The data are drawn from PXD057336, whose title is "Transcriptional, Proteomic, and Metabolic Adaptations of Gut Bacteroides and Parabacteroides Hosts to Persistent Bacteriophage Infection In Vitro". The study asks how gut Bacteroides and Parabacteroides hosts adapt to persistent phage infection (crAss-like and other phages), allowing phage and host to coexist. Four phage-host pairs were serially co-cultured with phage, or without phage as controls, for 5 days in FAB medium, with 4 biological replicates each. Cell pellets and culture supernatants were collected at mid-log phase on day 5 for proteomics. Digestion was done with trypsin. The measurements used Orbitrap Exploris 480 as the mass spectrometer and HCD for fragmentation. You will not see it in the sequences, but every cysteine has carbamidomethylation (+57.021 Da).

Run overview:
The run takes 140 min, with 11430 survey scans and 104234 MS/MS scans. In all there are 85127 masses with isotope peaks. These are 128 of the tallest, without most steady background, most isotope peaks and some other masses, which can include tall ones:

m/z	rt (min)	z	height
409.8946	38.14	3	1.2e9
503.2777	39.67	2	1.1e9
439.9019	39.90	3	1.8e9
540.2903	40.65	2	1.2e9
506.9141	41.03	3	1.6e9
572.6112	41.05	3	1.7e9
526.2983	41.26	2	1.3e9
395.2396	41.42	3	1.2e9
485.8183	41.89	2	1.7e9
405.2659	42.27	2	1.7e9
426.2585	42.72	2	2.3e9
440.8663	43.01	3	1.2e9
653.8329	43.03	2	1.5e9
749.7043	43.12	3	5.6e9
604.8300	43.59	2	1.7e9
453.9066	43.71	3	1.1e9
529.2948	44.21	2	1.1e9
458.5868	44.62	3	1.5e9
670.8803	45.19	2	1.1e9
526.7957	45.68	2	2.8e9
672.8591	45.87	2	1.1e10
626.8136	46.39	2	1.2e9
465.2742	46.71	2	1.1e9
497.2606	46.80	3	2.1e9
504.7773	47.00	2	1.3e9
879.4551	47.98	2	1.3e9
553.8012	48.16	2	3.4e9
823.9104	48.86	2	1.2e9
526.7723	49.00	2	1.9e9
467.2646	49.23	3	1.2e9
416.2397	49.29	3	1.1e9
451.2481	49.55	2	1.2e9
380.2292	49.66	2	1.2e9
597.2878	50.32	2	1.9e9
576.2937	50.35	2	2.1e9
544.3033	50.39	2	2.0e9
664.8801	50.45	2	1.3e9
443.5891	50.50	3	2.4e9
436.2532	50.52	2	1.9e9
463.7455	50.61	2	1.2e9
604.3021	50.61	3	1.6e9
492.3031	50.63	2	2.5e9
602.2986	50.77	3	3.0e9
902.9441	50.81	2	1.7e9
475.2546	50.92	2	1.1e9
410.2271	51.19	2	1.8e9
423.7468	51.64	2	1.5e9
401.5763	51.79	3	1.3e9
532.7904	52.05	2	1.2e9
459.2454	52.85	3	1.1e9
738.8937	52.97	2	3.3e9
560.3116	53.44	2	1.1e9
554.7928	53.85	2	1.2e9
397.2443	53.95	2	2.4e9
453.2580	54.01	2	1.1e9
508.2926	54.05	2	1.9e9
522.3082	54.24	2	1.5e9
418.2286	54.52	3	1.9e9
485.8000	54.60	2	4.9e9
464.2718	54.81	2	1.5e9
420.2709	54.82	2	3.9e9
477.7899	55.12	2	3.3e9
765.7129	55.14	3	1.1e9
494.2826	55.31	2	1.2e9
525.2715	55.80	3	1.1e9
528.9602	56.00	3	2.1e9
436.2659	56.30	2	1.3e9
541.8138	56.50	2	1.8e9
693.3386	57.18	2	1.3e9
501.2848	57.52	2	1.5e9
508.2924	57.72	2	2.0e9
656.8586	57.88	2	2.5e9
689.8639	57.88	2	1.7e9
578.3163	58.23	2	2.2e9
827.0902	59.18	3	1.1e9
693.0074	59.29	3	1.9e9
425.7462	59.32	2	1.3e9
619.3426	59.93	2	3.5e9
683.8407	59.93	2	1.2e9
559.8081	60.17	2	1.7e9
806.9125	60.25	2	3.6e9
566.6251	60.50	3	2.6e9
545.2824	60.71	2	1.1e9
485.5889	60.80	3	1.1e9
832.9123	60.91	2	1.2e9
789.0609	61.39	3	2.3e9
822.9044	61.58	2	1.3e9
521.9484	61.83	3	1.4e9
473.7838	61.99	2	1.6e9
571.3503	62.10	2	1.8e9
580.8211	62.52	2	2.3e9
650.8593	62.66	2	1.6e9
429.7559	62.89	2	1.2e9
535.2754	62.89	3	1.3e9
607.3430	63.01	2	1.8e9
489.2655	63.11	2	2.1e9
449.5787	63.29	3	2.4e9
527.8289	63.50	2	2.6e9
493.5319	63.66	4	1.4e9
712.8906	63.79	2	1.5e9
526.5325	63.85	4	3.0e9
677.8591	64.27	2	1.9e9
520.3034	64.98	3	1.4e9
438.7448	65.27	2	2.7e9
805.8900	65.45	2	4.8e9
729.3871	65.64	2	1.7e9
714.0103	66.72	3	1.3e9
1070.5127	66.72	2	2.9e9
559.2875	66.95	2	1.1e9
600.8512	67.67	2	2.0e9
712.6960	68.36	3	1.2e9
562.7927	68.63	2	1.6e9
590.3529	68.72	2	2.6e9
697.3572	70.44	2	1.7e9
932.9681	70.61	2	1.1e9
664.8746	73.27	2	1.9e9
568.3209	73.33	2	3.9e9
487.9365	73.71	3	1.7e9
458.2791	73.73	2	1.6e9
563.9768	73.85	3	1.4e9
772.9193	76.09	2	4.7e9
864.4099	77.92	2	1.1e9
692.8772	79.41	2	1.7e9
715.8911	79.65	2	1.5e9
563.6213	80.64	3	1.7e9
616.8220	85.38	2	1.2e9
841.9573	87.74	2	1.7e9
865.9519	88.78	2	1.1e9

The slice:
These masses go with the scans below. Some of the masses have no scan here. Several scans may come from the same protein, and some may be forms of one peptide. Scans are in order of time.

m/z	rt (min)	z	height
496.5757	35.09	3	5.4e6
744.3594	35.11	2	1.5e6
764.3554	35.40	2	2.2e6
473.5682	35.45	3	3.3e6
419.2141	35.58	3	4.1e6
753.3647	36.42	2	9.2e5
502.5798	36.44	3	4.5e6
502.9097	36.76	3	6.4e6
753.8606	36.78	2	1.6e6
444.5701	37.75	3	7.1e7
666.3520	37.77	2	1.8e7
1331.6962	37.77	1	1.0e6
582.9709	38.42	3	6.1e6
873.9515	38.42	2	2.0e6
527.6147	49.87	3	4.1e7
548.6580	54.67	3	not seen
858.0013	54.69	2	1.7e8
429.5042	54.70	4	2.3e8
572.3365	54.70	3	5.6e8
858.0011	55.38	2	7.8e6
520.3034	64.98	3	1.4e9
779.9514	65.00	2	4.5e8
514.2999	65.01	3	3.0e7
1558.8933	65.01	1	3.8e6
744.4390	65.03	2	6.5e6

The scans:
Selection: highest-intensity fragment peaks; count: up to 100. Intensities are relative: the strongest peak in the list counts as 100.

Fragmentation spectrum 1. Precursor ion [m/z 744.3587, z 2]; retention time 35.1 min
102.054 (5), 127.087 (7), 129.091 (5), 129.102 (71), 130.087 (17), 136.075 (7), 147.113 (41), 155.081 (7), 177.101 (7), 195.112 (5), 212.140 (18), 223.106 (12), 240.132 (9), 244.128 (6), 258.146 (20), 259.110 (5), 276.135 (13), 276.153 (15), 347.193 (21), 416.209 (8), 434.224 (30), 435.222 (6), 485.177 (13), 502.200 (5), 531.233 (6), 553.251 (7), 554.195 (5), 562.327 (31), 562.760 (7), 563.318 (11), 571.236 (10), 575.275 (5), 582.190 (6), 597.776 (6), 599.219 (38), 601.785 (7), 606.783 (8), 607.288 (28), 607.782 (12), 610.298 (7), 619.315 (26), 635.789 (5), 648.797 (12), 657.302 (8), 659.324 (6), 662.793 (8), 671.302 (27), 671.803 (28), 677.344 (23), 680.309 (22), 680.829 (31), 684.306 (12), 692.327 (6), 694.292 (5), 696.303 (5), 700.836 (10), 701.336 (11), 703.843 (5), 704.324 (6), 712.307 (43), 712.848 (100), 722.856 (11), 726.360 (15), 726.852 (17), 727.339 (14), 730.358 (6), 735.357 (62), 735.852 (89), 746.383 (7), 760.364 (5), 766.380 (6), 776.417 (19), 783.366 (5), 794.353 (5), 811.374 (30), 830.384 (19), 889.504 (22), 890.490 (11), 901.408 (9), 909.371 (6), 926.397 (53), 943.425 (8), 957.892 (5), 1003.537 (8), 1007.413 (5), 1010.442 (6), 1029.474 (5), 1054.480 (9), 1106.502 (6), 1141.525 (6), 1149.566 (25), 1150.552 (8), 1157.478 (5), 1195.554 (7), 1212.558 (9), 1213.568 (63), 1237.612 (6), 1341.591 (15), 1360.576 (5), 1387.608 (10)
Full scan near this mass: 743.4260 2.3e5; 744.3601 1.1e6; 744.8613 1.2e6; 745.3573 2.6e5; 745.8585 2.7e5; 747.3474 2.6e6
Peak identities:
y1	147.113
y2	276.153
y3	347.193
y4	434.224
y5	562.327
y6	677.344
y7	776.417
y8	889.504
y9	1003.537
y11	1237.612
y11(2+)	619.315
y12(2+)	700.836
b4	485.177
b5	599.219
b6	712.307
b7	811.374
b8	926.397
b9	1054.480
b10	1141.525
b11	1212.558
b11(2+)	606.783
b12	1341.591
b12(2+)	671.302
y1-H2O	129.102
y1-NH3	130.087
y2-H2O	258.146
y4-H2O	416.209
y6-H2O	659.324
y11-H2O(2+)	610.298
y12-NH3(2+)	692.327
b5-NH3	582.190
b6-H2O	694.292
b7-NH3	794.353
b8-NH3	909.371
b10-NH3(2+)	562.760
b11-NH3	1195.554
b11-H2O(2+)	597.776
b12-NH3(2+)	662.793
a2	223.106
a6	684.306
prec-H2O(2+)	735.357
prec-NH3(2+)	735.852
internal DK	244.128
Imm-E	102.054
Imm-Y	136.075
b12(2+) M+1	671.803
y12(2+) M+1	701.336
Best candidate: SYD[Dehydrated]HNLVDKSAEK
Probability: 0.85
Not ruled out: none of these, probability 0.15
Source protein: Small ribosomal subunit protein uS10 (rpsJ, Q8A475, Bacteroides thetaiotaomicron)

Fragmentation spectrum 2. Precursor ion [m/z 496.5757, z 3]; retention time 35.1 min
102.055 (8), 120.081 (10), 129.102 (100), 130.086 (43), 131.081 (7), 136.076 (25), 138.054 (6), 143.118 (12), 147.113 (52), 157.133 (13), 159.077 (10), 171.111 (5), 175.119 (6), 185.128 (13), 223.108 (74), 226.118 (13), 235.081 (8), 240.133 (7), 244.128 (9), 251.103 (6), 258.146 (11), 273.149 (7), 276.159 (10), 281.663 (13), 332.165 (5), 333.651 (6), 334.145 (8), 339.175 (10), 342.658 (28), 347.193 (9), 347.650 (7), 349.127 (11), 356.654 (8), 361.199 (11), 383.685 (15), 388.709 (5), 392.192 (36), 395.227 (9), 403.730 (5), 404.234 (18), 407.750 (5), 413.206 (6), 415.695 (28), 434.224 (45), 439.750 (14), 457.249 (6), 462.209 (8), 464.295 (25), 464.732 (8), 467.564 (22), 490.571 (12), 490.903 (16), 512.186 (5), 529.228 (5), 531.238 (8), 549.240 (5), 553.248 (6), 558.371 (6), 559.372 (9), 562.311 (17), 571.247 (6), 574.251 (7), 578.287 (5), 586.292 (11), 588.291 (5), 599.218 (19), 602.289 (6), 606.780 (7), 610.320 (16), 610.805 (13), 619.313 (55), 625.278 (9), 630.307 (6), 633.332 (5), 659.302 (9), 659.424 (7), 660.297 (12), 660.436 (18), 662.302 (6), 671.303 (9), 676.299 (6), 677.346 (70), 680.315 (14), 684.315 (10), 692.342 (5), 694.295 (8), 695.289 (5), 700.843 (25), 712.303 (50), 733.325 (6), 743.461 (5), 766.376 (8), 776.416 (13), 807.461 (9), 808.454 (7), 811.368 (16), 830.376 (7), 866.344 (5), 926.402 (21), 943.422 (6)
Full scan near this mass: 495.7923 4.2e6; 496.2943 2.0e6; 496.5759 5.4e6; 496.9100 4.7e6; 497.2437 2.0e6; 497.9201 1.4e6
Same neutral mass as scan 1, in a different charge state and at about the same time. Recurring here: that scan's y1, y2, y3, y4, y6, y7, y11(2+) and y12(2+).
Peak identities:
y1	147.113
y2	276.159
y3	347.193
y4	434.224
y5	562.311
y5(2+)	281.663
y6	677.346
y6(2+)	339.175
y7	776.416
y7(2+)	388.709
y11(2+)	619.313
y12(2+)	700.843
y12(3+)	467.564
b2	251.103
b5	599.218
b6	712.303
b6(2+)	356.654
b7	811.368
b8	926.402
b11(2+)	606.780
b12(2+)	671.303
y1-H2O	129.102
y1-NH3	130.086
y2-H2O	258.146
y5-NH3(2+)	273.149
y11-NH3(2+)	610.805
b6-H2O	694.295
b6-NH3	695.289
b6-H2O(2+)	347.650
b12-H2O(2+)	662.302
a2	223.108
prec-H2O(3+)	490.571
prec-NH3(3+)	490.903
internal SA-CO	131.081
internal SA	159.077
internal D[Dehydrated]H	235.081
internal DK	244.128
internal D[Dehydrated]HN	349.127
internal D[Dehydrated]HNL	462.209
internal YD[Dehydrated]HN	512.186
Imm-E	102.055
Imm-Y	136.076
Best candidate: SYD[Dehydrated]HNLVDKSAEK
Probability: 0.85
Not ruled out: none of these, probability 0.15
Source protein: Small ribosomal subunit protein uS10 (rpsJ, Q8A475, Bacteroides thetaiotaomicron)

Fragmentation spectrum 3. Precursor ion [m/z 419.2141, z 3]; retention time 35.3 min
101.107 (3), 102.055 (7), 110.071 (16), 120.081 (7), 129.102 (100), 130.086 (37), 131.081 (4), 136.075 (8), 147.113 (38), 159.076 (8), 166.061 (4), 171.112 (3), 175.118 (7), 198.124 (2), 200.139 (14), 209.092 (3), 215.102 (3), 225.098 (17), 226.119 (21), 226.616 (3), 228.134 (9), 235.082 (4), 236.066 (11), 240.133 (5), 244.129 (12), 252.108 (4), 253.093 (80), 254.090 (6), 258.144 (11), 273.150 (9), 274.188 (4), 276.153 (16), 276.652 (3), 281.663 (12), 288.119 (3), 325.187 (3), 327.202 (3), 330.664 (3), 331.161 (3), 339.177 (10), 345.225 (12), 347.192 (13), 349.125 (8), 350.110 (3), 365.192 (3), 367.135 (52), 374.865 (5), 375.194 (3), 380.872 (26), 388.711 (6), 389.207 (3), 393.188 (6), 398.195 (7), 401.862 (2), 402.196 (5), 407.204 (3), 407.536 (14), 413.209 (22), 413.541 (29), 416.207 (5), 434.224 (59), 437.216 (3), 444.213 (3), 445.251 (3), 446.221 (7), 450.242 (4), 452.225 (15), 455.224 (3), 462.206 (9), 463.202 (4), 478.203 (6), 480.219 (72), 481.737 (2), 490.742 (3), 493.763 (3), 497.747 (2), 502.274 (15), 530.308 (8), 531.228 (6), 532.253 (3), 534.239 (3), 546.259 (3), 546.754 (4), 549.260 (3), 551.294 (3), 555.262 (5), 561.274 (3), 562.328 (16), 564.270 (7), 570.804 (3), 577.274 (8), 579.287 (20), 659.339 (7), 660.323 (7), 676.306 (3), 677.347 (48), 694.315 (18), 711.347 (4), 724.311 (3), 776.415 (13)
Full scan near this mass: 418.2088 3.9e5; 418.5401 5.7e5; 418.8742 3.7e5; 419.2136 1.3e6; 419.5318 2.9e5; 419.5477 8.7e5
Relative to scan 1, the neutral mass is about 232.08 Da lighter. Recurring here: scan 1's y1, y2, y3, y4, y6 and y7. Moved by the same mass: that scan's b4 to 253.093 (b2 here), b5 to 367.135 (b3 here), b6 to 480.219 (b4 here), b7 to 579.287 (b5 here), b8 to 694.315 (b6 here).
Peak identities:
y1	147.113
y2	276.153
y3	347.192
y4	434.224
y5(2+)	281.663
y6	677.347
y6(2+)	339.177
y7	776.415
y7(2+)	388.711
y8(2+)	445.251
y9(2+)	502.274
y10(2+)	570.804
y10(3+)	380.872
b2	253.093
b3	367.135
b4	480.219
b5	579.287
b6	694.315
b8(2+)	455.224
b9(2+)	490.742
b10(2+)	555.262
y1-H2O	129.102
y1-NH3	130.086
y2-H2O	258.144
y5-NH3(2+)	273.150
y6-H2O	659.339
y6-NH3	660.323
y6-NH3(2+)	330.664
y9-NH3(2+)	493.763
b2-H2O	235.082
b3-H2O	349.125
b3-NH3	350.110
b4-H2O	462.206
b5-H2O	561.274
b6-H2O	676.306
b8-H2O(2+)	446.221
b9-H2O(2+)	481.737
b10-H2O(2+)	546.259
b10-NH3(2+)	546.754
a2	225.098
a4	452.225
a5	551.294
prec-H2O(3+)	413.209
prec-NH3(3+)	413.541
internal SA-CO	131.081
internal SA	159.076
internal NL-CO	200.139
internal VD	215.102
internal NL	228.134
internal DK	244.129
internal HN	252.108
internal SAE	288.119
internal NLV	327.202
internal DKS	331.161
internal HNL	365.192
internal DKSA	402.196
Imm-K	101.107
Imm-E	102.055
Imm-H	110.071
Best candidate: DHNLVDKSAEK
Probability: 0.99
Not ruled out: n/a
Source protein: Small ribosomal subunit protein uS10 (rpsJ, Q8A475, Bacteroides thetaiotaomicron)

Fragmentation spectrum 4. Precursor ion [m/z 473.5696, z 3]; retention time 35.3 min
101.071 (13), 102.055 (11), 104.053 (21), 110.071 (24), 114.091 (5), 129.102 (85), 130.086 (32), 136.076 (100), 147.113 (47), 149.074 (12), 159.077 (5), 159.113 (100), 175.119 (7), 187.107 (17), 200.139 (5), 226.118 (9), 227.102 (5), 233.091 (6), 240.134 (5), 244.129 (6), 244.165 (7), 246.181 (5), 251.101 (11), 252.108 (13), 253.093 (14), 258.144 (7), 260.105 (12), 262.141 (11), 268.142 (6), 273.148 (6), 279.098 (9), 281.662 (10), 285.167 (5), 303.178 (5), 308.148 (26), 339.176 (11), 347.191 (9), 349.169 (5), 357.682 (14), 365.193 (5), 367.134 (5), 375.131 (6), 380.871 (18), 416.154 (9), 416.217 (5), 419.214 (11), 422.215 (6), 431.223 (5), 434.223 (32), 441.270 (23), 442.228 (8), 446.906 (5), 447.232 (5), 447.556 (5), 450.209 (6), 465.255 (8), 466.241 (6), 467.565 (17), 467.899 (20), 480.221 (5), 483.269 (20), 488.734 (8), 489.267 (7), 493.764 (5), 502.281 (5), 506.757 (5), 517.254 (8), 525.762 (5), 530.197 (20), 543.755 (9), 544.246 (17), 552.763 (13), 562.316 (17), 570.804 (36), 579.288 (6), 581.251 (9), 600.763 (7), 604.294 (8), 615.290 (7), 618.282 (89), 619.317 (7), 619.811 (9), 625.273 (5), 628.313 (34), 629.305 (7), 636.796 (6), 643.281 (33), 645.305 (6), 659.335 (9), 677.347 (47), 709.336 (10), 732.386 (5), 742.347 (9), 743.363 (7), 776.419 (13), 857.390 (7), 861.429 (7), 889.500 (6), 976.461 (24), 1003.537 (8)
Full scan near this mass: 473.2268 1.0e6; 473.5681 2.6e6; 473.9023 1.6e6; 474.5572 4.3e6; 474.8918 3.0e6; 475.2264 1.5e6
Against scan 3, the neutral mass is about 163.07 Da heavier. The peaks in common include that scan's y4, y5(2+), y6, y6(2+), y7, y9(2+), y10(2+) and y10(3+). Moved by the same mass: that scan's b2 to 416.154 (b3 here), b3 to 530.197 (b4 here), b4 to 643.281 (b5 here), b5 to 742.347 (b6 here), b6 to 857.390 (b7 here).
Peak identities:
y1	147.113
y3	347.191
y4	434.223
y5	562.316
y5(2+)	281.662
y6	677.347
y6(2+)	339.176
y7	776.419
y8	889.500
y9	1003.537
y9(2+)	502.281
y10(2+)	570.804
y10(3+)	380.871
y11(2+)	628.313
y11(3+)	419.214
b2	279.098
b3	416.154
b4	530.197
b5	643.281
b6	742.347
b7	857.390
b11(2+)	636.796
y1-H2O	129.102
y1-NH3	130.086
y2-H2O	258.144
y4-H2O	416.217
y5-NH3(2+)	273.148
y6-H2O	659.335
y9-NH3(2+)	493.764
y11-H2O(2+)	619.317
y11-NH3(2+)	619.811
b5-H2O	625.273
a2	251.101
a5	615.290
prec-H2O(3+)	467.565
prec-NH3(3+)	467.899
internal SA	159.077
internal DK	244.129
internal HN	252.108
internal DH	253.093
internal HNL	365.193
internal DHN	367.134
internal NLVD	442.228
internal DHNL	480.221
Imm-E	102.055
Imm-H	110.071
Imm-Y	136.076
Best candidate: YDHNLVDKSAEK
Probability: 0.99
Not ruled out: n/a
Source protein: Small ribosomal subunit protein uS10 (rpsJ, Q8A475, Bacteroides thetaiotaomicron)

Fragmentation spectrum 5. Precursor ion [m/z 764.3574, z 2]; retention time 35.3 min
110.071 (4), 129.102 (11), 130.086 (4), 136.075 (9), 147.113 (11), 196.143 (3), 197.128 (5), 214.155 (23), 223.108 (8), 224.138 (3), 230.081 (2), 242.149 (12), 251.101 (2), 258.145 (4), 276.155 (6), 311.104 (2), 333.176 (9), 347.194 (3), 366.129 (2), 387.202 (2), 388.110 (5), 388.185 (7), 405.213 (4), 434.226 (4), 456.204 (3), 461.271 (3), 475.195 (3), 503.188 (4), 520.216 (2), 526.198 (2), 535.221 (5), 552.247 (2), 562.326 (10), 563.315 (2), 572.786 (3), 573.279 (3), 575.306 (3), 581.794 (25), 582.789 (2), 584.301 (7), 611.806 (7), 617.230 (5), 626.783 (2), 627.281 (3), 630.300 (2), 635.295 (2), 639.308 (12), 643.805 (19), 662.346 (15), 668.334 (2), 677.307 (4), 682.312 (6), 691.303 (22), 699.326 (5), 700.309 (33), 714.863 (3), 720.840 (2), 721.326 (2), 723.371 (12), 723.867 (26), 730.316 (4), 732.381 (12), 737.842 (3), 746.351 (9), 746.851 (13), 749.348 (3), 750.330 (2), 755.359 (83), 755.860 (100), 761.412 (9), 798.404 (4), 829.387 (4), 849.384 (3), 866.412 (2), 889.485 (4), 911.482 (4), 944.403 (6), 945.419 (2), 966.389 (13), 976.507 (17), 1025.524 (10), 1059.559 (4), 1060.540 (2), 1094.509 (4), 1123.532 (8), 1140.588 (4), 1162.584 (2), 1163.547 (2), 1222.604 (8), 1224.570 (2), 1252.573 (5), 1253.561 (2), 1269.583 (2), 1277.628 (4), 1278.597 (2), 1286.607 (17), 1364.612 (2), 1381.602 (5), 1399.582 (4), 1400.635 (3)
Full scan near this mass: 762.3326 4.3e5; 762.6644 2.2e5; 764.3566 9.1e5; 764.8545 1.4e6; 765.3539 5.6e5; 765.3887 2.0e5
Compared with scan 2, the neutral mass is about 39.99 Da heavier. Shared peaks include scan 2's b2, y1, y2, y3 and y4. Shifted by that mass, divided by the ion's charge: scan 2's b8 to 966.389, b11(2+) to 626.783, b12(2+) to 691.303, y11(2+) to 639.308, y12(2+) to 720.840.
Peak identities:
y1	147.113
y2	276.155
y3	347.194
y4	434.226
y5	562.326
y6	699.326
y7	798.404
y8	911.482
y9	1025.524
y10	1162.584
y10(2+)	581.794
y11	1277.628
y11(2+)	639.308
y12(2+)	720.840
b2	251.101
b3	366.129
b4	503.188
b5	617.230
b6	730.316
b7	829.387
b8	966.389
b11	1252.573
b11(2+)	626.783
b12	1381.602
b12(2+)	691.303
y1-H2O	129.102
y1-NH3	130.086
y2-H2O	258.145
y6-NH3	682.312
y10-H2O(2+)	572.786
y10-NH3(2+)	573.279
y11-H2O(2+)	630.300
b8-NH3(2+)	475.195
a2	223.108
a11	1224.570
prec-H2O(2+)	755.359
Imm-H	110.071
Imm-Y	136.075
b11(2+) M+1	627.281
prec-H2O(2+) M+1	755.860
Best candidate: SYDHNLVDKSAEK and a sodium ion in place of a proton (+21.982 Da), position not fixed by the fragments
Probability: 0.90
Not ruled out: n/a
Source protein: Small ribosomal subunit protein uS10 (rpsJ, Q8A475, Bacteroides thetaiotaomicron)

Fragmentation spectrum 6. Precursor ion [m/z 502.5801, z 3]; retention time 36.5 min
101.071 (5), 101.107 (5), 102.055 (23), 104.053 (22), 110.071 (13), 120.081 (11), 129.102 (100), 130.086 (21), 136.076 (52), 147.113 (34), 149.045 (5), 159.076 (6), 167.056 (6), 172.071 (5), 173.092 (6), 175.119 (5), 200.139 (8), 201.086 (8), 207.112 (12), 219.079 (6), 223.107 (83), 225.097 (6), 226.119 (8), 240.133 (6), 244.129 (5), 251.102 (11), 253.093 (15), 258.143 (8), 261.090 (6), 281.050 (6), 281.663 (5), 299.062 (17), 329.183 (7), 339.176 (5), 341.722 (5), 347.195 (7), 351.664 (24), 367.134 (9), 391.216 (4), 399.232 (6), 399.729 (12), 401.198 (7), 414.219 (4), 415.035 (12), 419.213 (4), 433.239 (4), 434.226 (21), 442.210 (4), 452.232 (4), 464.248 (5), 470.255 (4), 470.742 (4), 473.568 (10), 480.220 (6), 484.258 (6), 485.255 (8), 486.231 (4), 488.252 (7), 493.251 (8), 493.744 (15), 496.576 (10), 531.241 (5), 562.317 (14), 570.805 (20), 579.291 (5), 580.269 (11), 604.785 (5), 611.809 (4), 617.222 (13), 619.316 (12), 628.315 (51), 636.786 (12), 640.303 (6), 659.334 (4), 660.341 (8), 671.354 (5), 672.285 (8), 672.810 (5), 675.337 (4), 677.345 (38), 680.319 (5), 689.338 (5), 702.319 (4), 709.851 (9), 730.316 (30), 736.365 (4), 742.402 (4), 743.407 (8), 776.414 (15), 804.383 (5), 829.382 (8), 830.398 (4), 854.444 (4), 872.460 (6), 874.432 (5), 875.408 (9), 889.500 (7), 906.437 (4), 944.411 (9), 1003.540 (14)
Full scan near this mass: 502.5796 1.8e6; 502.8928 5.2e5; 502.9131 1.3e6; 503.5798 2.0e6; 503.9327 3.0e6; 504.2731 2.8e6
Relative to scan 2, the neutral mass is about 18.01 Da heavier. Recurring here: scan 2's y1, y3, y4, y5, y5(2+), y6, y6(2+) and y7. Moved by the same mass, divided by the ion's charge: that scan's b5 to 617.222, b6 to 730.316, b7 to 829.382, b8 to 944.411, b12(2+) to 680.319.
Peak identities:
y1	147.113
y3	347.195
y4	434.226
y5	562.317
y5(2+)	281.663
y6	677.345
y6(2+)	339.176
y7	776.414
y8	889.500
y9	1003.540
y10(2+)	570.805
y11(2+)	628.315
y11(3+)	419.213
y12(2+)	709.851
y12(3+)	473.568
b2	251.102
b5	617.222
b6	730.316
b7	829.382
b8	944.411
b10(2+)	580.269
b12(2+)	680.319
y1-H2O	129.102
y1-NH3	130.086
y2-H2O	258.143
y3-H2O	329.183
y6-H2O	659.334
y8-NH3	872.460
y11-H2O(2+)	619.316
a2	223.107
a6	702.319
prec-H2O(3+)	496.576
internal SA	159.076
internal AE-CO	173.092
internal AE	201.086
internal DH-CO	225.097
internal DK	244.129
internal DH	253.093
internal DHN	367.134
internal DHNL	480.220
Imm-K	101.107
Imm-E	102.055
Imm-H	110.071
Imm-Y	136.076
Best candidate: SYDHNLVDKSAEK
Probability: 0.99
Not ruled out: n/a
Source protein: Small ribosomal subunit protein uS10 (rpsJ, Q8A475, Bacteroides thetaiotaomicron)

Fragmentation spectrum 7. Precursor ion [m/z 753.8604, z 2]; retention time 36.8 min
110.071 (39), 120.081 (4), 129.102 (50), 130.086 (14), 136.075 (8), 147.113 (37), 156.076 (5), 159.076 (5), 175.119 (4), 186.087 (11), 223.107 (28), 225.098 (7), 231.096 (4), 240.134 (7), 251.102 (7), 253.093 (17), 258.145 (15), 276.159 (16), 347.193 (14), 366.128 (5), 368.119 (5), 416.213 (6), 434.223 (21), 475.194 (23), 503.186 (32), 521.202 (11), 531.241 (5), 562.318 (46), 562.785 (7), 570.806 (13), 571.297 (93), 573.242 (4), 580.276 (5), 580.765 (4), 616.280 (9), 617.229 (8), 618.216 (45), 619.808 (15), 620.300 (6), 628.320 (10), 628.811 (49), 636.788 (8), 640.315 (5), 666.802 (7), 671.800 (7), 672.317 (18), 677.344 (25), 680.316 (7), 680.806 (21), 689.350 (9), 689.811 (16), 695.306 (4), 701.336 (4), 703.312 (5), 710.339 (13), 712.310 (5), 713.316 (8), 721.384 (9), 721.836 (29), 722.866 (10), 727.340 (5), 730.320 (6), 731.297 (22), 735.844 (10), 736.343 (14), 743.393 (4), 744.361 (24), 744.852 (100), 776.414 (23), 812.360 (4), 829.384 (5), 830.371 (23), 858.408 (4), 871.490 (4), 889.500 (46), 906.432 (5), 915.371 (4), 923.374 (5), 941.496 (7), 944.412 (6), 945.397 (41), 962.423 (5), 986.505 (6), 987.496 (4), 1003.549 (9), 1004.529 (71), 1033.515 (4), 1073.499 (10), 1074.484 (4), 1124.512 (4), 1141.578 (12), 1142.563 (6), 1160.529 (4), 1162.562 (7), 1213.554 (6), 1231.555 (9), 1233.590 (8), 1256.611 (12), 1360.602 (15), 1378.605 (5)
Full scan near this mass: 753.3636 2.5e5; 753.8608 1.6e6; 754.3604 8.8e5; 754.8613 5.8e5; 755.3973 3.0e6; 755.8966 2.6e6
Against scan 6, this peptide measures about 0.99 Da heavier. Recurring here: scan 6's b2, y1, y3, y4, y5, y6, y7 and y8. Moved by the same mass, divided by the ion's charge: that scan's b5 to 618.216, b6 to 731.297, b7 to 830.371, b8 to 945.397, b10(2+) to 580.765.
Peak identities:
y1	147.113
y2	276.159
y3	347.193
y4	434.223
y5	562.318
y6	677.344
y7	776.414
y8	889.500
y9	1004.529
y10	1141.578
y10(2+)	571.297
y11	1256.611
y11(2+)	628.811
y12(2+)	710.339
b2	251.102
b3	366.128
b4	503.186
b5	618.216
b6	731.297
b7	830.371
b8	945.397
b9	1073.499
b10	1160.529
b10(2+)	580.765
b11	1231.555
b11(2+)	616.280
b12	1360.602
b12(2+)	680.806
y1-H2O	129.102
y1-NH3	130.086
y2-H2O	258.145
y4-H2O	416.213
y8-H2O	871.490
y9-H2O	986.505
y9-NH3	987.496
y10-NH3(2+)	562.785
y11-H2O(2+)	619.808
y11-NH3(2+)	620.300
y12-H2O(2+)	701.336
b7-H2O	812.360
b11-H2O	1213.554
b12-H2O(2+)	671.800
a2	223.107
a4	475.194
prec-H2O(2+)	744.852
internal SA	159.076
internal DH-CO	225.098
internal DH	253.093
internal DHN[Deamidated]	368.119
Imm-H	110.071
Imm-Y	136.075
Best candidate: SYDHN[Deamidated]LVDKSAEK
Probability: 0.99
Not ruled out: n/a
Source protein: Small ribosomal subunit protein uS10 (rpsJ, Q8A475, Bacteroides thetaiotaomicron)

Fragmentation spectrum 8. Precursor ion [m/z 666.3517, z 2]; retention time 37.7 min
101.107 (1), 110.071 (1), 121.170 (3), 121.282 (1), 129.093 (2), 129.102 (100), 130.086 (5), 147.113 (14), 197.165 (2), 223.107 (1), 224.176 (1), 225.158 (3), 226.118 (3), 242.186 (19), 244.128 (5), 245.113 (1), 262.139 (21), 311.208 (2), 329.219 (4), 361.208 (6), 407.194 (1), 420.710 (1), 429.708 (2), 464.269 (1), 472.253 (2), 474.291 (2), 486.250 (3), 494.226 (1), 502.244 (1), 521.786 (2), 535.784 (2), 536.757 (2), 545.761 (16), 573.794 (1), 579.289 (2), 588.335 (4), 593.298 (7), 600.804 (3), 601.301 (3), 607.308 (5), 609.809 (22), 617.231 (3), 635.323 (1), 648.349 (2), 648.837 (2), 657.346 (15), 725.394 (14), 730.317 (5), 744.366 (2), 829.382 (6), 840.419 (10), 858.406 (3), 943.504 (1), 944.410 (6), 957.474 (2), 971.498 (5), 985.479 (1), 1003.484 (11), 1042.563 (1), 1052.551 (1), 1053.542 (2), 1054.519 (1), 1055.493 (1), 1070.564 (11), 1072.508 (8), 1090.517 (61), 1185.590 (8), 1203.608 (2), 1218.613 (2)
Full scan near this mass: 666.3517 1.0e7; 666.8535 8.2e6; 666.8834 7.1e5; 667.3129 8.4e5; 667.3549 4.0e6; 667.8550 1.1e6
Peak identities:
y1	147.113
y2	262.139
y3	361.208
y4	474.291
y5	588.335
y6	725.394
y7	840.419
y7(2+)	420.710
y8	1003.484
y8(2+)	502.244
y9	1090.517
y9(2+)	545.761
y10	1218.613
y10(2+)	609.809
b2	242.186
b3	329.219
b5	607.308
b6	744.366
b7	858.406
b7(2+)	429.708
b8	971.498
b8(2+)	486.250
b9	1070.564
b9(2+)	535.784
b10	1185.590
b10(2+)	593.298
y1-H2O	129.102
y1-NH3	130.086
y2-H2O	244.128
y2-NH3	245.113
y8-H2O	985.479
y9-H2O	1072.508
y9-H2O(2+)	536.757
y10-H2O(2+)	600.804
y10-NH3(2+)	601.301
b2-H2O	224.176
b2-NH3	225.158
b3-H2O	311.208
b9-H2O	1052.551
b9-NH3	1053.542
a8	943.504
a9	1042.563
prec-H2O(2+)	657.346
internal KSYD	494.226
Imm-K	101.107
Imm-H	110.071
Best candidate: LKSYDHNLVDK
Probability: 0.99
Not ruled out: n/a
Source protein: Small ribosomal subunit protein uS10 (rpsJ, Q8A475, Bacteroides thetaiotaomicron)

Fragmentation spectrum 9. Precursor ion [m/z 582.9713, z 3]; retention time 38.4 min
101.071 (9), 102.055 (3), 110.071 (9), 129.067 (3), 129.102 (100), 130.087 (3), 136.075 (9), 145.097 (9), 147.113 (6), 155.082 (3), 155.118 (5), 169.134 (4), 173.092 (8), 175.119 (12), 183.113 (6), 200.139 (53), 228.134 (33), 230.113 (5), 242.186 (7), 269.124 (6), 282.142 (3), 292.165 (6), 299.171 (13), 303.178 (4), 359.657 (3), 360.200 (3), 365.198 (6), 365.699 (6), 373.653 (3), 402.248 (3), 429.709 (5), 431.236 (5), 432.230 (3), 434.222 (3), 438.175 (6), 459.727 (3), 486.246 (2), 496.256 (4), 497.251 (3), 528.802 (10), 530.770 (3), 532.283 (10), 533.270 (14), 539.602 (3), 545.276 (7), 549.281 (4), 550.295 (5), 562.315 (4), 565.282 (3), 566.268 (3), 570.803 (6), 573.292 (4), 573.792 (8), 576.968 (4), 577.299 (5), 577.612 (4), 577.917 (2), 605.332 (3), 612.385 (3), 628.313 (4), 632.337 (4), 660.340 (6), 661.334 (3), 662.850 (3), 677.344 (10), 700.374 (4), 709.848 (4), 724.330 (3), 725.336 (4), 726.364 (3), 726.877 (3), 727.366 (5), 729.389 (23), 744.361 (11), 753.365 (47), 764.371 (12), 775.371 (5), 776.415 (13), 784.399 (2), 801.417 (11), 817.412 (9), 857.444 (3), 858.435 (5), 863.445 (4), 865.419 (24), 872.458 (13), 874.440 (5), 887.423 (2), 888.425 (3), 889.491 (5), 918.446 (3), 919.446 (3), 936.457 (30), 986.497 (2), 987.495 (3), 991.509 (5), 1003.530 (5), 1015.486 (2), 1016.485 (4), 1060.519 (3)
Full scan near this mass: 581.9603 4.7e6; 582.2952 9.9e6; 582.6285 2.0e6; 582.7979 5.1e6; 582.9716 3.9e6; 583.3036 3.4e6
Compared with scan 6, the neutral mass is about 241.17 Da heavier. The peaks in common include that scan's y5, y6, y7, y8, y9, y10(2+), y11(2+) and y12(2+).
Peak identities:
y1	147.113
y4	434.222
y5	562.315
y6	677.344
y7	776.415
y8	889.491
y9	1003.530
y10(2+)	570.803
y11(2+)	628.313
y12(2+)	709.848
y13(2+)	753.365
y14(2+)	817.412
y14(3+)	545.276
b2	242.186
b6	744.361
b7(2+)	429.709
b8(2+)	486.246
y1-H2O	129.102
y1-NH3	130.087
y8-NH3	872.458
y9-NH3	986.497
b6-H2O	726.364
b13-H2O(2+)	727.366
prec-H2O(3+)	576.968
prec-NH3(3+)	577.299
Imm-E	102.055
Imm-H	110.071
Imm-Y	136.075
y9-NH3 M+1	987.495
Best candidate: LKSYDHNLVDKSAEK
Probability: 0.99
Not ruled out: n/a
Source protein: Small ribosomal subunit protein uS10 (rpsJ, Q8A475, Bacteroides thetaiotaomicron)
Likely co-fragmented peptide: YKPGNPTEQPVTQER, 3+, precursor 581.96. Ions: y1 175.119, b2 292.165, y4 533.270, y5 632.337, y6 729.389, y7 857.444, b8 887.423, b9 1015.486

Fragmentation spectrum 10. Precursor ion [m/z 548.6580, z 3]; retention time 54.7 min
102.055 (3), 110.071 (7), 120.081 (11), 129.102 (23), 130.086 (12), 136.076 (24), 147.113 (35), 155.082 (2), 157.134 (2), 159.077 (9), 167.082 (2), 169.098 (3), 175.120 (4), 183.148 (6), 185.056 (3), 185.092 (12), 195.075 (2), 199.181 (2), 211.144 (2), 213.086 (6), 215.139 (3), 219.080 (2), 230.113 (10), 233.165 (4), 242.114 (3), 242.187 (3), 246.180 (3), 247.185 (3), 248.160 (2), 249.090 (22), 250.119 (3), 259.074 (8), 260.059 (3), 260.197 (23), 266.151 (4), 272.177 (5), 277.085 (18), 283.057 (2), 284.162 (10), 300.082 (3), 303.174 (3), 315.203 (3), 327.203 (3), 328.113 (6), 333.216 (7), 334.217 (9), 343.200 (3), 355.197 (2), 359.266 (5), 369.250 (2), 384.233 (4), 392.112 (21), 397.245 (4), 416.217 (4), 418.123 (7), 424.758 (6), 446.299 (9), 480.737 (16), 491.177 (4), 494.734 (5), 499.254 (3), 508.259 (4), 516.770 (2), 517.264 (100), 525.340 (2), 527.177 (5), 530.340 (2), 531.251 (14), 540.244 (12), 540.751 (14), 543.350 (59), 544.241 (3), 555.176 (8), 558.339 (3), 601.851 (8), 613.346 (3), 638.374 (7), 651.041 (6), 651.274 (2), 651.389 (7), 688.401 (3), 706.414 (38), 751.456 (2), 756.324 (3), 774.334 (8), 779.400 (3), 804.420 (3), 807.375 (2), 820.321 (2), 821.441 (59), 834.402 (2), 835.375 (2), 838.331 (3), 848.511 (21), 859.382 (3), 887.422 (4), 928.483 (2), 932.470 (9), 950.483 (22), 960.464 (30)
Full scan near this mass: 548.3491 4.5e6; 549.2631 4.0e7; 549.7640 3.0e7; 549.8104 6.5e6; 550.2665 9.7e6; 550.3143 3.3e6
Peak identities:
y1	175.120
y5	638.374
y6	751.456
y7	848.511
y7(2+)	424.758
y10(2+)	558.339
y11(2+)	601.851
y12(2+)	651.389
b2	159.077
b3	230.113
b4	343.200
a4	315.203
Imm-H	110.071
Best candidate: TGAIVSGPIPLPTHKR
Probability: 0.90
Not ruled out: n/a
Source protein: Small ribosomal subunit protein uS10 (rpsJ, Q8A475, Bacteroides thetaiotaomicron)

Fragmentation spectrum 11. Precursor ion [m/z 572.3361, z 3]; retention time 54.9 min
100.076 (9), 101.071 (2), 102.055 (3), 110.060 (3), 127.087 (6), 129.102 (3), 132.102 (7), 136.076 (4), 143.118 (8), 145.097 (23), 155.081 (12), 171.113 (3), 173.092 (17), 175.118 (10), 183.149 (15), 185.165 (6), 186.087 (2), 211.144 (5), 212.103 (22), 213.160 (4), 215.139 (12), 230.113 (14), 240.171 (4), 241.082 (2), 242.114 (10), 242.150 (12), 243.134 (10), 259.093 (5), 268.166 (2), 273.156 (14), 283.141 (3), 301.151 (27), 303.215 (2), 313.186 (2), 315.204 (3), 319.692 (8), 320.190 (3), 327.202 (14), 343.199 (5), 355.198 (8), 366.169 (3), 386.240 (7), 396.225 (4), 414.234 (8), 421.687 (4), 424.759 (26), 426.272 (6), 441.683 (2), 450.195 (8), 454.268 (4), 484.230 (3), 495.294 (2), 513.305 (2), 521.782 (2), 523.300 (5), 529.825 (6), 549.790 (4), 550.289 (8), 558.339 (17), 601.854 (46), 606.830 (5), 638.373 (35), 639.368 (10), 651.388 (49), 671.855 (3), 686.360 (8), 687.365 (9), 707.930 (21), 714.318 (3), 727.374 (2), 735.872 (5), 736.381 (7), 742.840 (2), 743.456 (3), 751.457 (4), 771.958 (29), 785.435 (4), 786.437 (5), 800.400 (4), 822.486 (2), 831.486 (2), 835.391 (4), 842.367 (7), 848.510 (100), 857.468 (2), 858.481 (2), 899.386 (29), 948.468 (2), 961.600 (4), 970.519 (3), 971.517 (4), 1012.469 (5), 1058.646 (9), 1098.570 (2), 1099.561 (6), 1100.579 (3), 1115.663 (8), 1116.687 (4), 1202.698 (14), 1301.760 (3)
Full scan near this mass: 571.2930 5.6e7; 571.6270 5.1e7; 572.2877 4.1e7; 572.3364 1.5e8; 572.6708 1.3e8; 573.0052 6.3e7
Relative to scan 10, the neutral mass is about 71.03 Da heavier. Shared peaks include scan 10's y1, y5, y6, y7, y7(2+), y10(2+), y11(2+) and y12(2+). Moved by the same mass: scan 10's b2 to 230.113 (b3 here), b3 to 301.151 (b4 here), b4 to 414.234 (b5 here).
Peak identities:
y1	175.118
y2	303.215
y5	638.373
y5(2+)	319.692
y6	751.457
y7	848.510
y7(2+)	424.759
y8	961.600
y9	1058.646
y9(2+)	529.825
y10	1115.663
y10(2+)	558.339
y11	1202.698
y11(2+)	601.854
y12	1301.760
y12(2+)	651.388
y13(2+)	707.930
y14(2+)	743.456
y15(2+)	771.958
y16(2+)	822.486
b2	173.092
b3	230.113
b4	301.151
b5	414.234
b6	513.305
y7-NH3	831.486
b2-H2O	155.081
b3-H2O	212.103
b4-H2O	283.141
b5-H2O	396.225
b6-H2O	495.294
a2	145.097
a4	273.156
a5	386.240
internal PI-CO	183.149
internal IV-CO	185.165
internal PI	211.144
internal IV	213.160
internal SGP	242.114
internal GAI	242.150
internal GPI	268.166
internal TGAI	343.199
internal SGPI	355.198
Best candidate: ATGAIVSGPIPLPTHKR
Probability: 0.99
Not ruled out: n/a
Source protein: Small ribosomal subunit protein uS10 (rpsJ, Q8A475, Bacteroides thetaiotaomicron)
Likely co-fragmented peptide: IEEELGANAVYGYKR, 3+, precursor 571.29. Ions: b2 243.134, y4 523.300, y5 686.360, y6 785.435, y10 1098.570

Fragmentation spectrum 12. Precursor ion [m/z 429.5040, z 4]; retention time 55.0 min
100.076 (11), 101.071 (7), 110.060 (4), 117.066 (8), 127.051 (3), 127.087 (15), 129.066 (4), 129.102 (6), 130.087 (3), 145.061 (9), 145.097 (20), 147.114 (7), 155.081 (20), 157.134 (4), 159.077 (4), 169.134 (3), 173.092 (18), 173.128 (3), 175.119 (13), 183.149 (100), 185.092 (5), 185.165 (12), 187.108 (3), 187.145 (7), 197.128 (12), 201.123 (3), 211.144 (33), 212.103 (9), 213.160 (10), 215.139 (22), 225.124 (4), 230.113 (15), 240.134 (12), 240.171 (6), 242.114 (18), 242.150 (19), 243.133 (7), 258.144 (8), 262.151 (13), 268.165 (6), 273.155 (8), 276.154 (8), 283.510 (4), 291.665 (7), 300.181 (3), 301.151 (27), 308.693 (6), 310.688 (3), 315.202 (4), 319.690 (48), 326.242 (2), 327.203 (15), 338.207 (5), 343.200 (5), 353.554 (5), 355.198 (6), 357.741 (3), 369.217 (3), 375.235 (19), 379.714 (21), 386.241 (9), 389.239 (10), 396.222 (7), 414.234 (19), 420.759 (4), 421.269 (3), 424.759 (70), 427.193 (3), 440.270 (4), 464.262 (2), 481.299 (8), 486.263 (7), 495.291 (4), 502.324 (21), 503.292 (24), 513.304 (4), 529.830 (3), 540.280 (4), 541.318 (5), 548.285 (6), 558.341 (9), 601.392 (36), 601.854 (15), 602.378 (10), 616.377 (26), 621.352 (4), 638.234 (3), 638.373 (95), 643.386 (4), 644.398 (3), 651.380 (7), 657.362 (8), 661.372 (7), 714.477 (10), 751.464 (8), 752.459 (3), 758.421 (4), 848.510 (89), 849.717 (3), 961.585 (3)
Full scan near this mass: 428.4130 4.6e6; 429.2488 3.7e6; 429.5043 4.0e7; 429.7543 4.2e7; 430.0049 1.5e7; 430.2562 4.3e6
The same neutral mass as scan 11, in a different charge state and at about the same time. The peaks in common include scan 11's y6, y7, y7(2+), y8, y9(2+), y10(2+), y11(2+) and y12(2+).
Peak identities:
y1	175.119
y3	440.270
y4	541.318
y5	638.373
y5(2+)	319.690
y6	751.464
y7	848.510
y7(2+)	424.759
y7(3+)	283.510
y8	961.585
y8(2+)	481.299
y9(2+)	529.830
y9(3+)	353.554
y10(2+)	558.341
y11(2+)	601.854
y12(2+)	651.380
b2	173.092
b3	230.113
b4	301.151
b5	414.234
b6	513.304
b8	657.362
y5-NH3	621.352
y5-H2O(2+)	310.688
b2-H2O	155.081
b3-H2O	212.103
b5-H2O	396.222
b6-H2O	495.291
a2	145.097
a4	273.155
a5	386.241
internal GA-CO	101.071
internal GA	129.066
internal TG	159.077
internal PI-CO	183.149
internal IV-CO	185.165
internal VS	187.108
internal PI	211.144
internal IV	213.160
internal SGP	242.114
internal GAI	242.150
internal GPI	268.165
internal TGAI	343.200
internal SGPI	355.198
internal PTHK	464.262
Best candidate: ATGAIVSGPIPLPTHKR
Probability: 0.99
Not ruled out: n/a
Source protein: Small ribosomal subunit protein uS10 (rpsJ, Q8A475, Bacteroides thetaiotaomicron)
Likely co-fragmented peptide: GSIVIIEK, 2+, precursor 429.77. Ions: b2 145.061, y1 147.114, b3 258.144, y2 276.154, y3 389.239, y4 502.324, y5 601.392, y6 714.477

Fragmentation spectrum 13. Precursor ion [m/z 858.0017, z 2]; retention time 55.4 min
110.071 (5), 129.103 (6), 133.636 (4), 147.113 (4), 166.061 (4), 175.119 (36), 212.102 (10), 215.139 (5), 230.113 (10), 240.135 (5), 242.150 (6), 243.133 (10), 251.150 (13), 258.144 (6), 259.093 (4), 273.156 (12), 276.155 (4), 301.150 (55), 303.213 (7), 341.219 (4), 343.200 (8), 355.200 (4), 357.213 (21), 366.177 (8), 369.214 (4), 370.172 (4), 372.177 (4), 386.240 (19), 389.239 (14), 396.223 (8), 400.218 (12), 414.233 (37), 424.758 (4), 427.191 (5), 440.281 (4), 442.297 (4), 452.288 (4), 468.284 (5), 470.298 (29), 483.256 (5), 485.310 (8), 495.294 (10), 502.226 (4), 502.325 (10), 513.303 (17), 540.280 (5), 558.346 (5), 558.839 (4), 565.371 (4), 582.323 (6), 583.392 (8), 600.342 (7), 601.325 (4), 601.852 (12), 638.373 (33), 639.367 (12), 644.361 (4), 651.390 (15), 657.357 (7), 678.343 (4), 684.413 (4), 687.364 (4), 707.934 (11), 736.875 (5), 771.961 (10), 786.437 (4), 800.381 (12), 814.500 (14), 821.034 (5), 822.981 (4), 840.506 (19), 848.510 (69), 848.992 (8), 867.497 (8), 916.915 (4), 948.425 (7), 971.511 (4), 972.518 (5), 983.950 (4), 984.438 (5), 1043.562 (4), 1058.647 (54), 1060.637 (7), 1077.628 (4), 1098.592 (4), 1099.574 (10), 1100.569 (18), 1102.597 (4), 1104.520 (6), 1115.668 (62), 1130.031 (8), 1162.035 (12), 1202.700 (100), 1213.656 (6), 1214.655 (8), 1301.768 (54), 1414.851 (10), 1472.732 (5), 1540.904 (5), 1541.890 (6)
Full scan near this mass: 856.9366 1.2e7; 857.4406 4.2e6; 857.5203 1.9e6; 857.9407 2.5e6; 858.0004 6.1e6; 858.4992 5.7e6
The same neutral mass as scan 12, in a different charge state and at about the same time. Recurring here: scan 12's b5, b6, b8, y1, y5, y7, y11(2+) and y12(2+).
Peak identities:
y1	175.119
y2	303.213
y5	638.373
y7	848.510
y9	1058.647
y10	1115.668
y11	1202.700
y11(2+)	601.852
y12	1301.768
y12(2+)	651.390
y13	1414.851
y13(2+)	707.934
y15(2+)	771.961
b3	230.113
b4	301.150
b5	414.233
b6	513.303
b7	600.342
b8	657.357
b10	867.497
b12	1077.628
b3-H2O	212.102
b5-H2O	396.223
b6-H2O	495.294
b7-H2O	582.323
a4	273.156
a5	386.240
a6	485.310
prec-H2O(2+)	848.992
internal GAI	242.150
internal GAIV	341.219
internal TGAI	343.200
internal SGPI	355.200
internal IVSG	357.213
Imm-H	110.071
Best candidate: ATGAIVSGPIPLPTHKR
Probability: 0.99
Not ruled out: n/a
Source protein: Small ribosomal subunit protein uS10 (rpsJ, Q8A475, Bacteroides thetaiotaomicron)

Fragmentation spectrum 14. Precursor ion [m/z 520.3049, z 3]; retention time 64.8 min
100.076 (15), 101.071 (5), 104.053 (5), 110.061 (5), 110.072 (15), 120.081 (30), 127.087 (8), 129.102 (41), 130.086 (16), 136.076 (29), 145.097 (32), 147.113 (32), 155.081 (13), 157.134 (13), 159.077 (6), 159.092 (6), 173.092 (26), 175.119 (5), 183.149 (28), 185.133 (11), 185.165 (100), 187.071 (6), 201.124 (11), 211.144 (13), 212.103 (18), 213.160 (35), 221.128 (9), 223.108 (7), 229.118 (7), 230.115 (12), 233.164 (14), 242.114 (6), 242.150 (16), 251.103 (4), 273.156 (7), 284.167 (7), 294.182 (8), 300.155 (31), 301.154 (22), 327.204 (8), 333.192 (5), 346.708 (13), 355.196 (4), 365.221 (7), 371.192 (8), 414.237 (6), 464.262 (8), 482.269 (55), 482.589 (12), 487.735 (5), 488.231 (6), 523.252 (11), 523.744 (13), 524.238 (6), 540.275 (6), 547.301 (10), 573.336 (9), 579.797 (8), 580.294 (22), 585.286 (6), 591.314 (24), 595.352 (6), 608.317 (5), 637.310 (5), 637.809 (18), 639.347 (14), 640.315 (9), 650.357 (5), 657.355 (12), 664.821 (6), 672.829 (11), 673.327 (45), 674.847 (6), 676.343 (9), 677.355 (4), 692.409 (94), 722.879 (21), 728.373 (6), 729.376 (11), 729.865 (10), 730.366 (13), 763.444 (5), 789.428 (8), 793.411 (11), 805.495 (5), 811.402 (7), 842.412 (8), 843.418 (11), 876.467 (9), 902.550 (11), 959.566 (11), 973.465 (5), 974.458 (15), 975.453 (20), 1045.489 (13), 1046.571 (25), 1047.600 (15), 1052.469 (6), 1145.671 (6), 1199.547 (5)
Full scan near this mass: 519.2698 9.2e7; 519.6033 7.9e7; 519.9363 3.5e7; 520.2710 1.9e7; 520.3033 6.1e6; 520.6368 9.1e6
Against scan 11, the neutral mass is about 156.09 Da lighter. Shared peaks include scan 11's b2, b3, b4 and b5. Moved by the same mass, divided by the ion's charge: that scan's y5 to 482.269 (y4 here), y6 to 595.352 (y5 here), y7 to 692.409 (y6 here), y7(2+) to 346.708 (y6(2+) here), y8 to 805.495 (y7 here).
Peak identities:
y1	147.113
y2	284.167
y4	482.269
y5	595.352
y6	692.409
y6(2+)	346.708
y7	805.495
y8	902.550
y9	959.566
y11	1145.671
y11(2+)	573.336
b2	173.092
b3	230.115
b4	301.154
b5	414.237
b8	657.355
y1-H2O	129.102
y1-NH3	130.086
y4-H2O	464.262
b2-H2O	155.081
b3-H2O	212.103
b8-H2O	639.347
a2	145.097
a4	273.156
internal SGP	242.114
internal GAI	242.150
internal SGPI	355.196
Imm-H	110.072
Best candidate: ATGAIVSGPIPLPTHK
Probability: 0.99
Not ruled out: n/a
Source protein: Small ribosomal subunit protein uS10 (rpsJ, Q8A475, Bacteroides thetaiotaomicron)
Likely co-fragmented peptide: VLADLAMNHPEAFK, 3+, precursor 519.27. Ions: b2 213.160, y2 294.182, y3 365.221, y5 591.314, y6 728.373, y7 842.412

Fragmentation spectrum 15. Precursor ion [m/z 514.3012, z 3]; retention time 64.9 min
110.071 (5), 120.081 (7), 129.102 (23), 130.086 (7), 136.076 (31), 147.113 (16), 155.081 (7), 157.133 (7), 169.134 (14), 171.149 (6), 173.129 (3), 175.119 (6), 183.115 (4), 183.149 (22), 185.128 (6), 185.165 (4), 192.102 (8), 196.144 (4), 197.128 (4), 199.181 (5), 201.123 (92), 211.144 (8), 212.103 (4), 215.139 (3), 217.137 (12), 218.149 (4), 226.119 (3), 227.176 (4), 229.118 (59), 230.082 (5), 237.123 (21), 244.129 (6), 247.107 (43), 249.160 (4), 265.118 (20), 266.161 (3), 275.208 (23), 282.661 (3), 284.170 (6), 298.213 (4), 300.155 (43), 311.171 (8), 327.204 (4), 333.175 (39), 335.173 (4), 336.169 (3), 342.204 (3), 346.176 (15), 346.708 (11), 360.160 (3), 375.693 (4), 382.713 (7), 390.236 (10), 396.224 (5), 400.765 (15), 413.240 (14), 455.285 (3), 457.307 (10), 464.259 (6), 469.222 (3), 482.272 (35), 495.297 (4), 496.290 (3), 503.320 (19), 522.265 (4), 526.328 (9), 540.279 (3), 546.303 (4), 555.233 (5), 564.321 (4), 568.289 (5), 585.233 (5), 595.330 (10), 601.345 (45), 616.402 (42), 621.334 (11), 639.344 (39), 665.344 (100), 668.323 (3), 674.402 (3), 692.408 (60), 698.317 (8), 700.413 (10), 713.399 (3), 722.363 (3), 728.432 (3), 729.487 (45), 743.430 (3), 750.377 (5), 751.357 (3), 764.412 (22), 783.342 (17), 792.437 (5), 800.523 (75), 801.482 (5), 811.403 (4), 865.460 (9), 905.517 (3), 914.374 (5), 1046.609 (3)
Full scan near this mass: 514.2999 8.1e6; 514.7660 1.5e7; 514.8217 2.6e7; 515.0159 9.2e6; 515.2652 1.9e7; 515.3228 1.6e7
Relative to scan 14, this peptide measures about 18.01 Da lighter. The peaks in common include that scan's y1, y2, y4, y6 and y6(2+). Moved by the same mass: that scan's b2 to 155.081, b3 to 212.103, b5 to 396.224, b8 to 639.344.
Peak identities:
y1	147.113
y2	284.170
y4	482.272
y6	692.408
y6(2+)	346.708
b2	155.081
b3	212.103
b5	396.224
b6	495.297
b8	639.344
y1-H2O	129.102
y1-NH3	130.086
y2-H2O	266.161
y4-H2O	464.259
y6-H2O	674.402
b8-H2O	621.334
Imm-H	110.071
Best candidate: AT[Dehydrated]GAIVSGPIPLPTHK
Probability: 0.80
Not ruled out: none of these, probability 0.20
Source protein: Small ribosomal subunit protein uS10 (rpsJ, Q8A475, Bacteroides thetaiotaomicron), if the peptide is right

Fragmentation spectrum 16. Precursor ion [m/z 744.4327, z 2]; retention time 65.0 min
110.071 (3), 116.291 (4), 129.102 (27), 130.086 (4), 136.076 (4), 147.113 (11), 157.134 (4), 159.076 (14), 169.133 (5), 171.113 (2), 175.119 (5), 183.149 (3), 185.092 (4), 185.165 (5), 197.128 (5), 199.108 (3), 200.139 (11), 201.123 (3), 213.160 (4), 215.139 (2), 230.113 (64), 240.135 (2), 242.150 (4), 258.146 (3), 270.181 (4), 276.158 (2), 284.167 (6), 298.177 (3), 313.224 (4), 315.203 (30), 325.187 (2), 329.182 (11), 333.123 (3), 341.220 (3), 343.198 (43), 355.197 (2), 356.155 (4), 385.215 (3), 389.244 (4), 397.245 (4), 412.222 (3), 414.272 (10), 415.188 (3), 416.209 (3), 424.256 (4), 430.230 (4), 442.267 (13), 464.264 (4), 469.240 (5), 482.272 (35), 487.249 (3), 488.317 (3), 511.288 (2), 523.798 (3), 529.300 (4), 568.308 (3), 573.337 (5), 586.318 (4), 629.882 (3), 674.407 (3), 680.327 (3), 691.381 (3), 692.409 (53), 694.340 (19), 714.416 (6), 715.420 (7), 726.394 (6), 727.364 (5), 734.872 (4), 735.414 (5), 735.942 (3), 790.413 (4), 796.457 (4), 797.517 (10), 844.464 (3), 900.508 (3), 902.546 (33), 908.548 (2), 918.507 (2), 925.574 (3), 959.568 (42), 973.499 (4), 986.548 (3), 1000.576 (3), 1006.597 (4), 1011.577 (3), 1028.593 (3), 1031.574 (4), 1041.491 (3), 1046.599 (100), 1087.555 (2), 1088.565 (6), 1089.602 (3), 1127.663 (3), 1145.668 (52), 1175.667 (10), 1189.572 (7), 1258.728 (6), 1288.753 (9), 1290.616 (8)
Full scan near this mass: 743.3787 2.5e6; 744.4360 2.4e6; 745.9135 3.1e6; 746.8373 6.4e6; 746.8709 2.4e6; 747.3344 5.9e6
Compared with scan 14, this peptide measures about 71.04 Da lighter. Recurring here: scan 14's y1, y4, y6, y8, y9, y11 and y11(2+). Moved by the same mass: scan 14's b3 to 159.076 (b2 here), b4 to 230.113 (b3 here), b5 to 343.198 (b4 here), b8 to 586.318 (b7 here).
Peak identities:
y1	147.113
y4	482.272
y6	692.409
y8	902.546
y9	959.568
y10	1046.599
y11	1145.668
y11(2+)	573.337
y12(2+)	629.882
b2	159.076
b3	230.113
b4	343.198
b5	442.267
b6	529.300
b7	586.318
b9	796.457
b11	1006.597
y1-H2O	129.102
y1-NH3	130.086
y4-H2O	464.264
y10-H2O	1028.593
y11-H2O	1127.663
b4-H2O	325.187
b5-H2O	424.256
b6-H2O	511.288
b7-H2O	568.308
a4	315.203
a5	414.272
internal PT-CO	171.113
internal IV-CO	185.165
internal PT	199.108
internal IV	213.160
internal GAI	242.150
internal GAIV	341.220
internal SGPI	355.197
Imm-H	110.071
Best candidate: TGAIVSGPIPLPTHK
Probability: 0.99
Not ruled out: n/a
Source protein: Small ribosomal subunit protein uS10 (rpsJ, Q8A475, Bacteroides thetaiotaomicron)

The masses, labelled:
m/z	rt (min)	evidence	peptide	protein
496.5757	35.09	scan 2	SYD[Dehydrated]HNLVDKSAEK	rpsJ
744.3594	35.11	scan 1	SYD[Dehydrated]HNLVDKSAEK	rpsJ
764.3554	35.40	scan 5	SYDHNLVDKSAEK with a sodium ion in place of a proton (+21.982 Da); the site is not settled	rpsJ
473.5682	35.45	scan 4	YDHNLVDKSAEK	rpsJ
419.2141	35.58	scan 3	DHNLVDKSAEK	rpsJ
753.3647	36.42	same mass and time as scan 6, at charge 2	SYDHNLVDKSAEK	rpsJ
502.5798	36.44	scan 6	SYDHNLVDKSAEK	rpsJ
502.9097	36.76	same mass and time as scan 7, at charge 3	SYDHN[Deamidated]LVDKSAEK	rpsJ
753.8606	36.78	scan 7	SYDHN[Deamidated]LVDKSAEK	rpsJ
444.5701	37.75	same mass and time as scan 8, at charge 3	LKSYDHNLVDK	rpsJ
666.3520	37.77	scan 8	LKSYDHNLVDK	rpsJ
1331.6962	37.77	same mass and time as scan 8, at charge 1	LKSYDHNLVDK	rpsJ
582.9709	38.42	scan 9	LKSYDHNLVDKSAEK	rpsJ
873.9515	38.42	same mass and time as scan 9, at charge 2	LKSYDHNLVDKSAEK	rpsJ
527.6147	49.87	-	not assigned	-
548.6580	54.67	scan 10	TGAIVSGPIPLPTHKR	rpsJ
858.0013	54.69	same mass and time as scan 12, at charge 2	ATGAIVSGPIPLPTHKR	rpsJ
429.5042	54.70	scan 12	ATGAIVSGPIPLPTHKR	rpsJ
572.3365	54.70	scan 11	ATGAIVSGPIPLPTHKR	rpsJ
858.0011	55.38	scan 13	ATGAIVSGPIPLPTHKR	rpsJ
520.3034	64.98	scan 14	ATGAIVSGPIPLPTHK	rpsJ
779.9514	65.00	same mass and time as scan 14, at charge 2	ATGAIVSGPIPLPTHK	rpsJ
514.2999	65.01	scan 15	AT[Dehydrated]GAIVSGPIPLPTHK (uncertain)	rpsJ, if the peptide is right
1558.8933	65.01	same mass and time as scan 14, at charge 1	ATGAIVSGPIPLPTHK	rpsJ
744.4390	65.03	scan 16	TGAIVSGPIPLPTHK	rpsJ

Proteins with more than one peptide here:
- Scans 1, 2, 3, 4, 5, 6, 7, 8, 9, 10, 11, 12, 13, 14 and 16: 9 peptides of Small ribosomal subunit protein uS10 (rpsJ, Q8A475, Bacteroides thetaiotaomicron). These scans cover residues 9-23 and 30-46 of its 101 residues. Scan 15 may belong here too.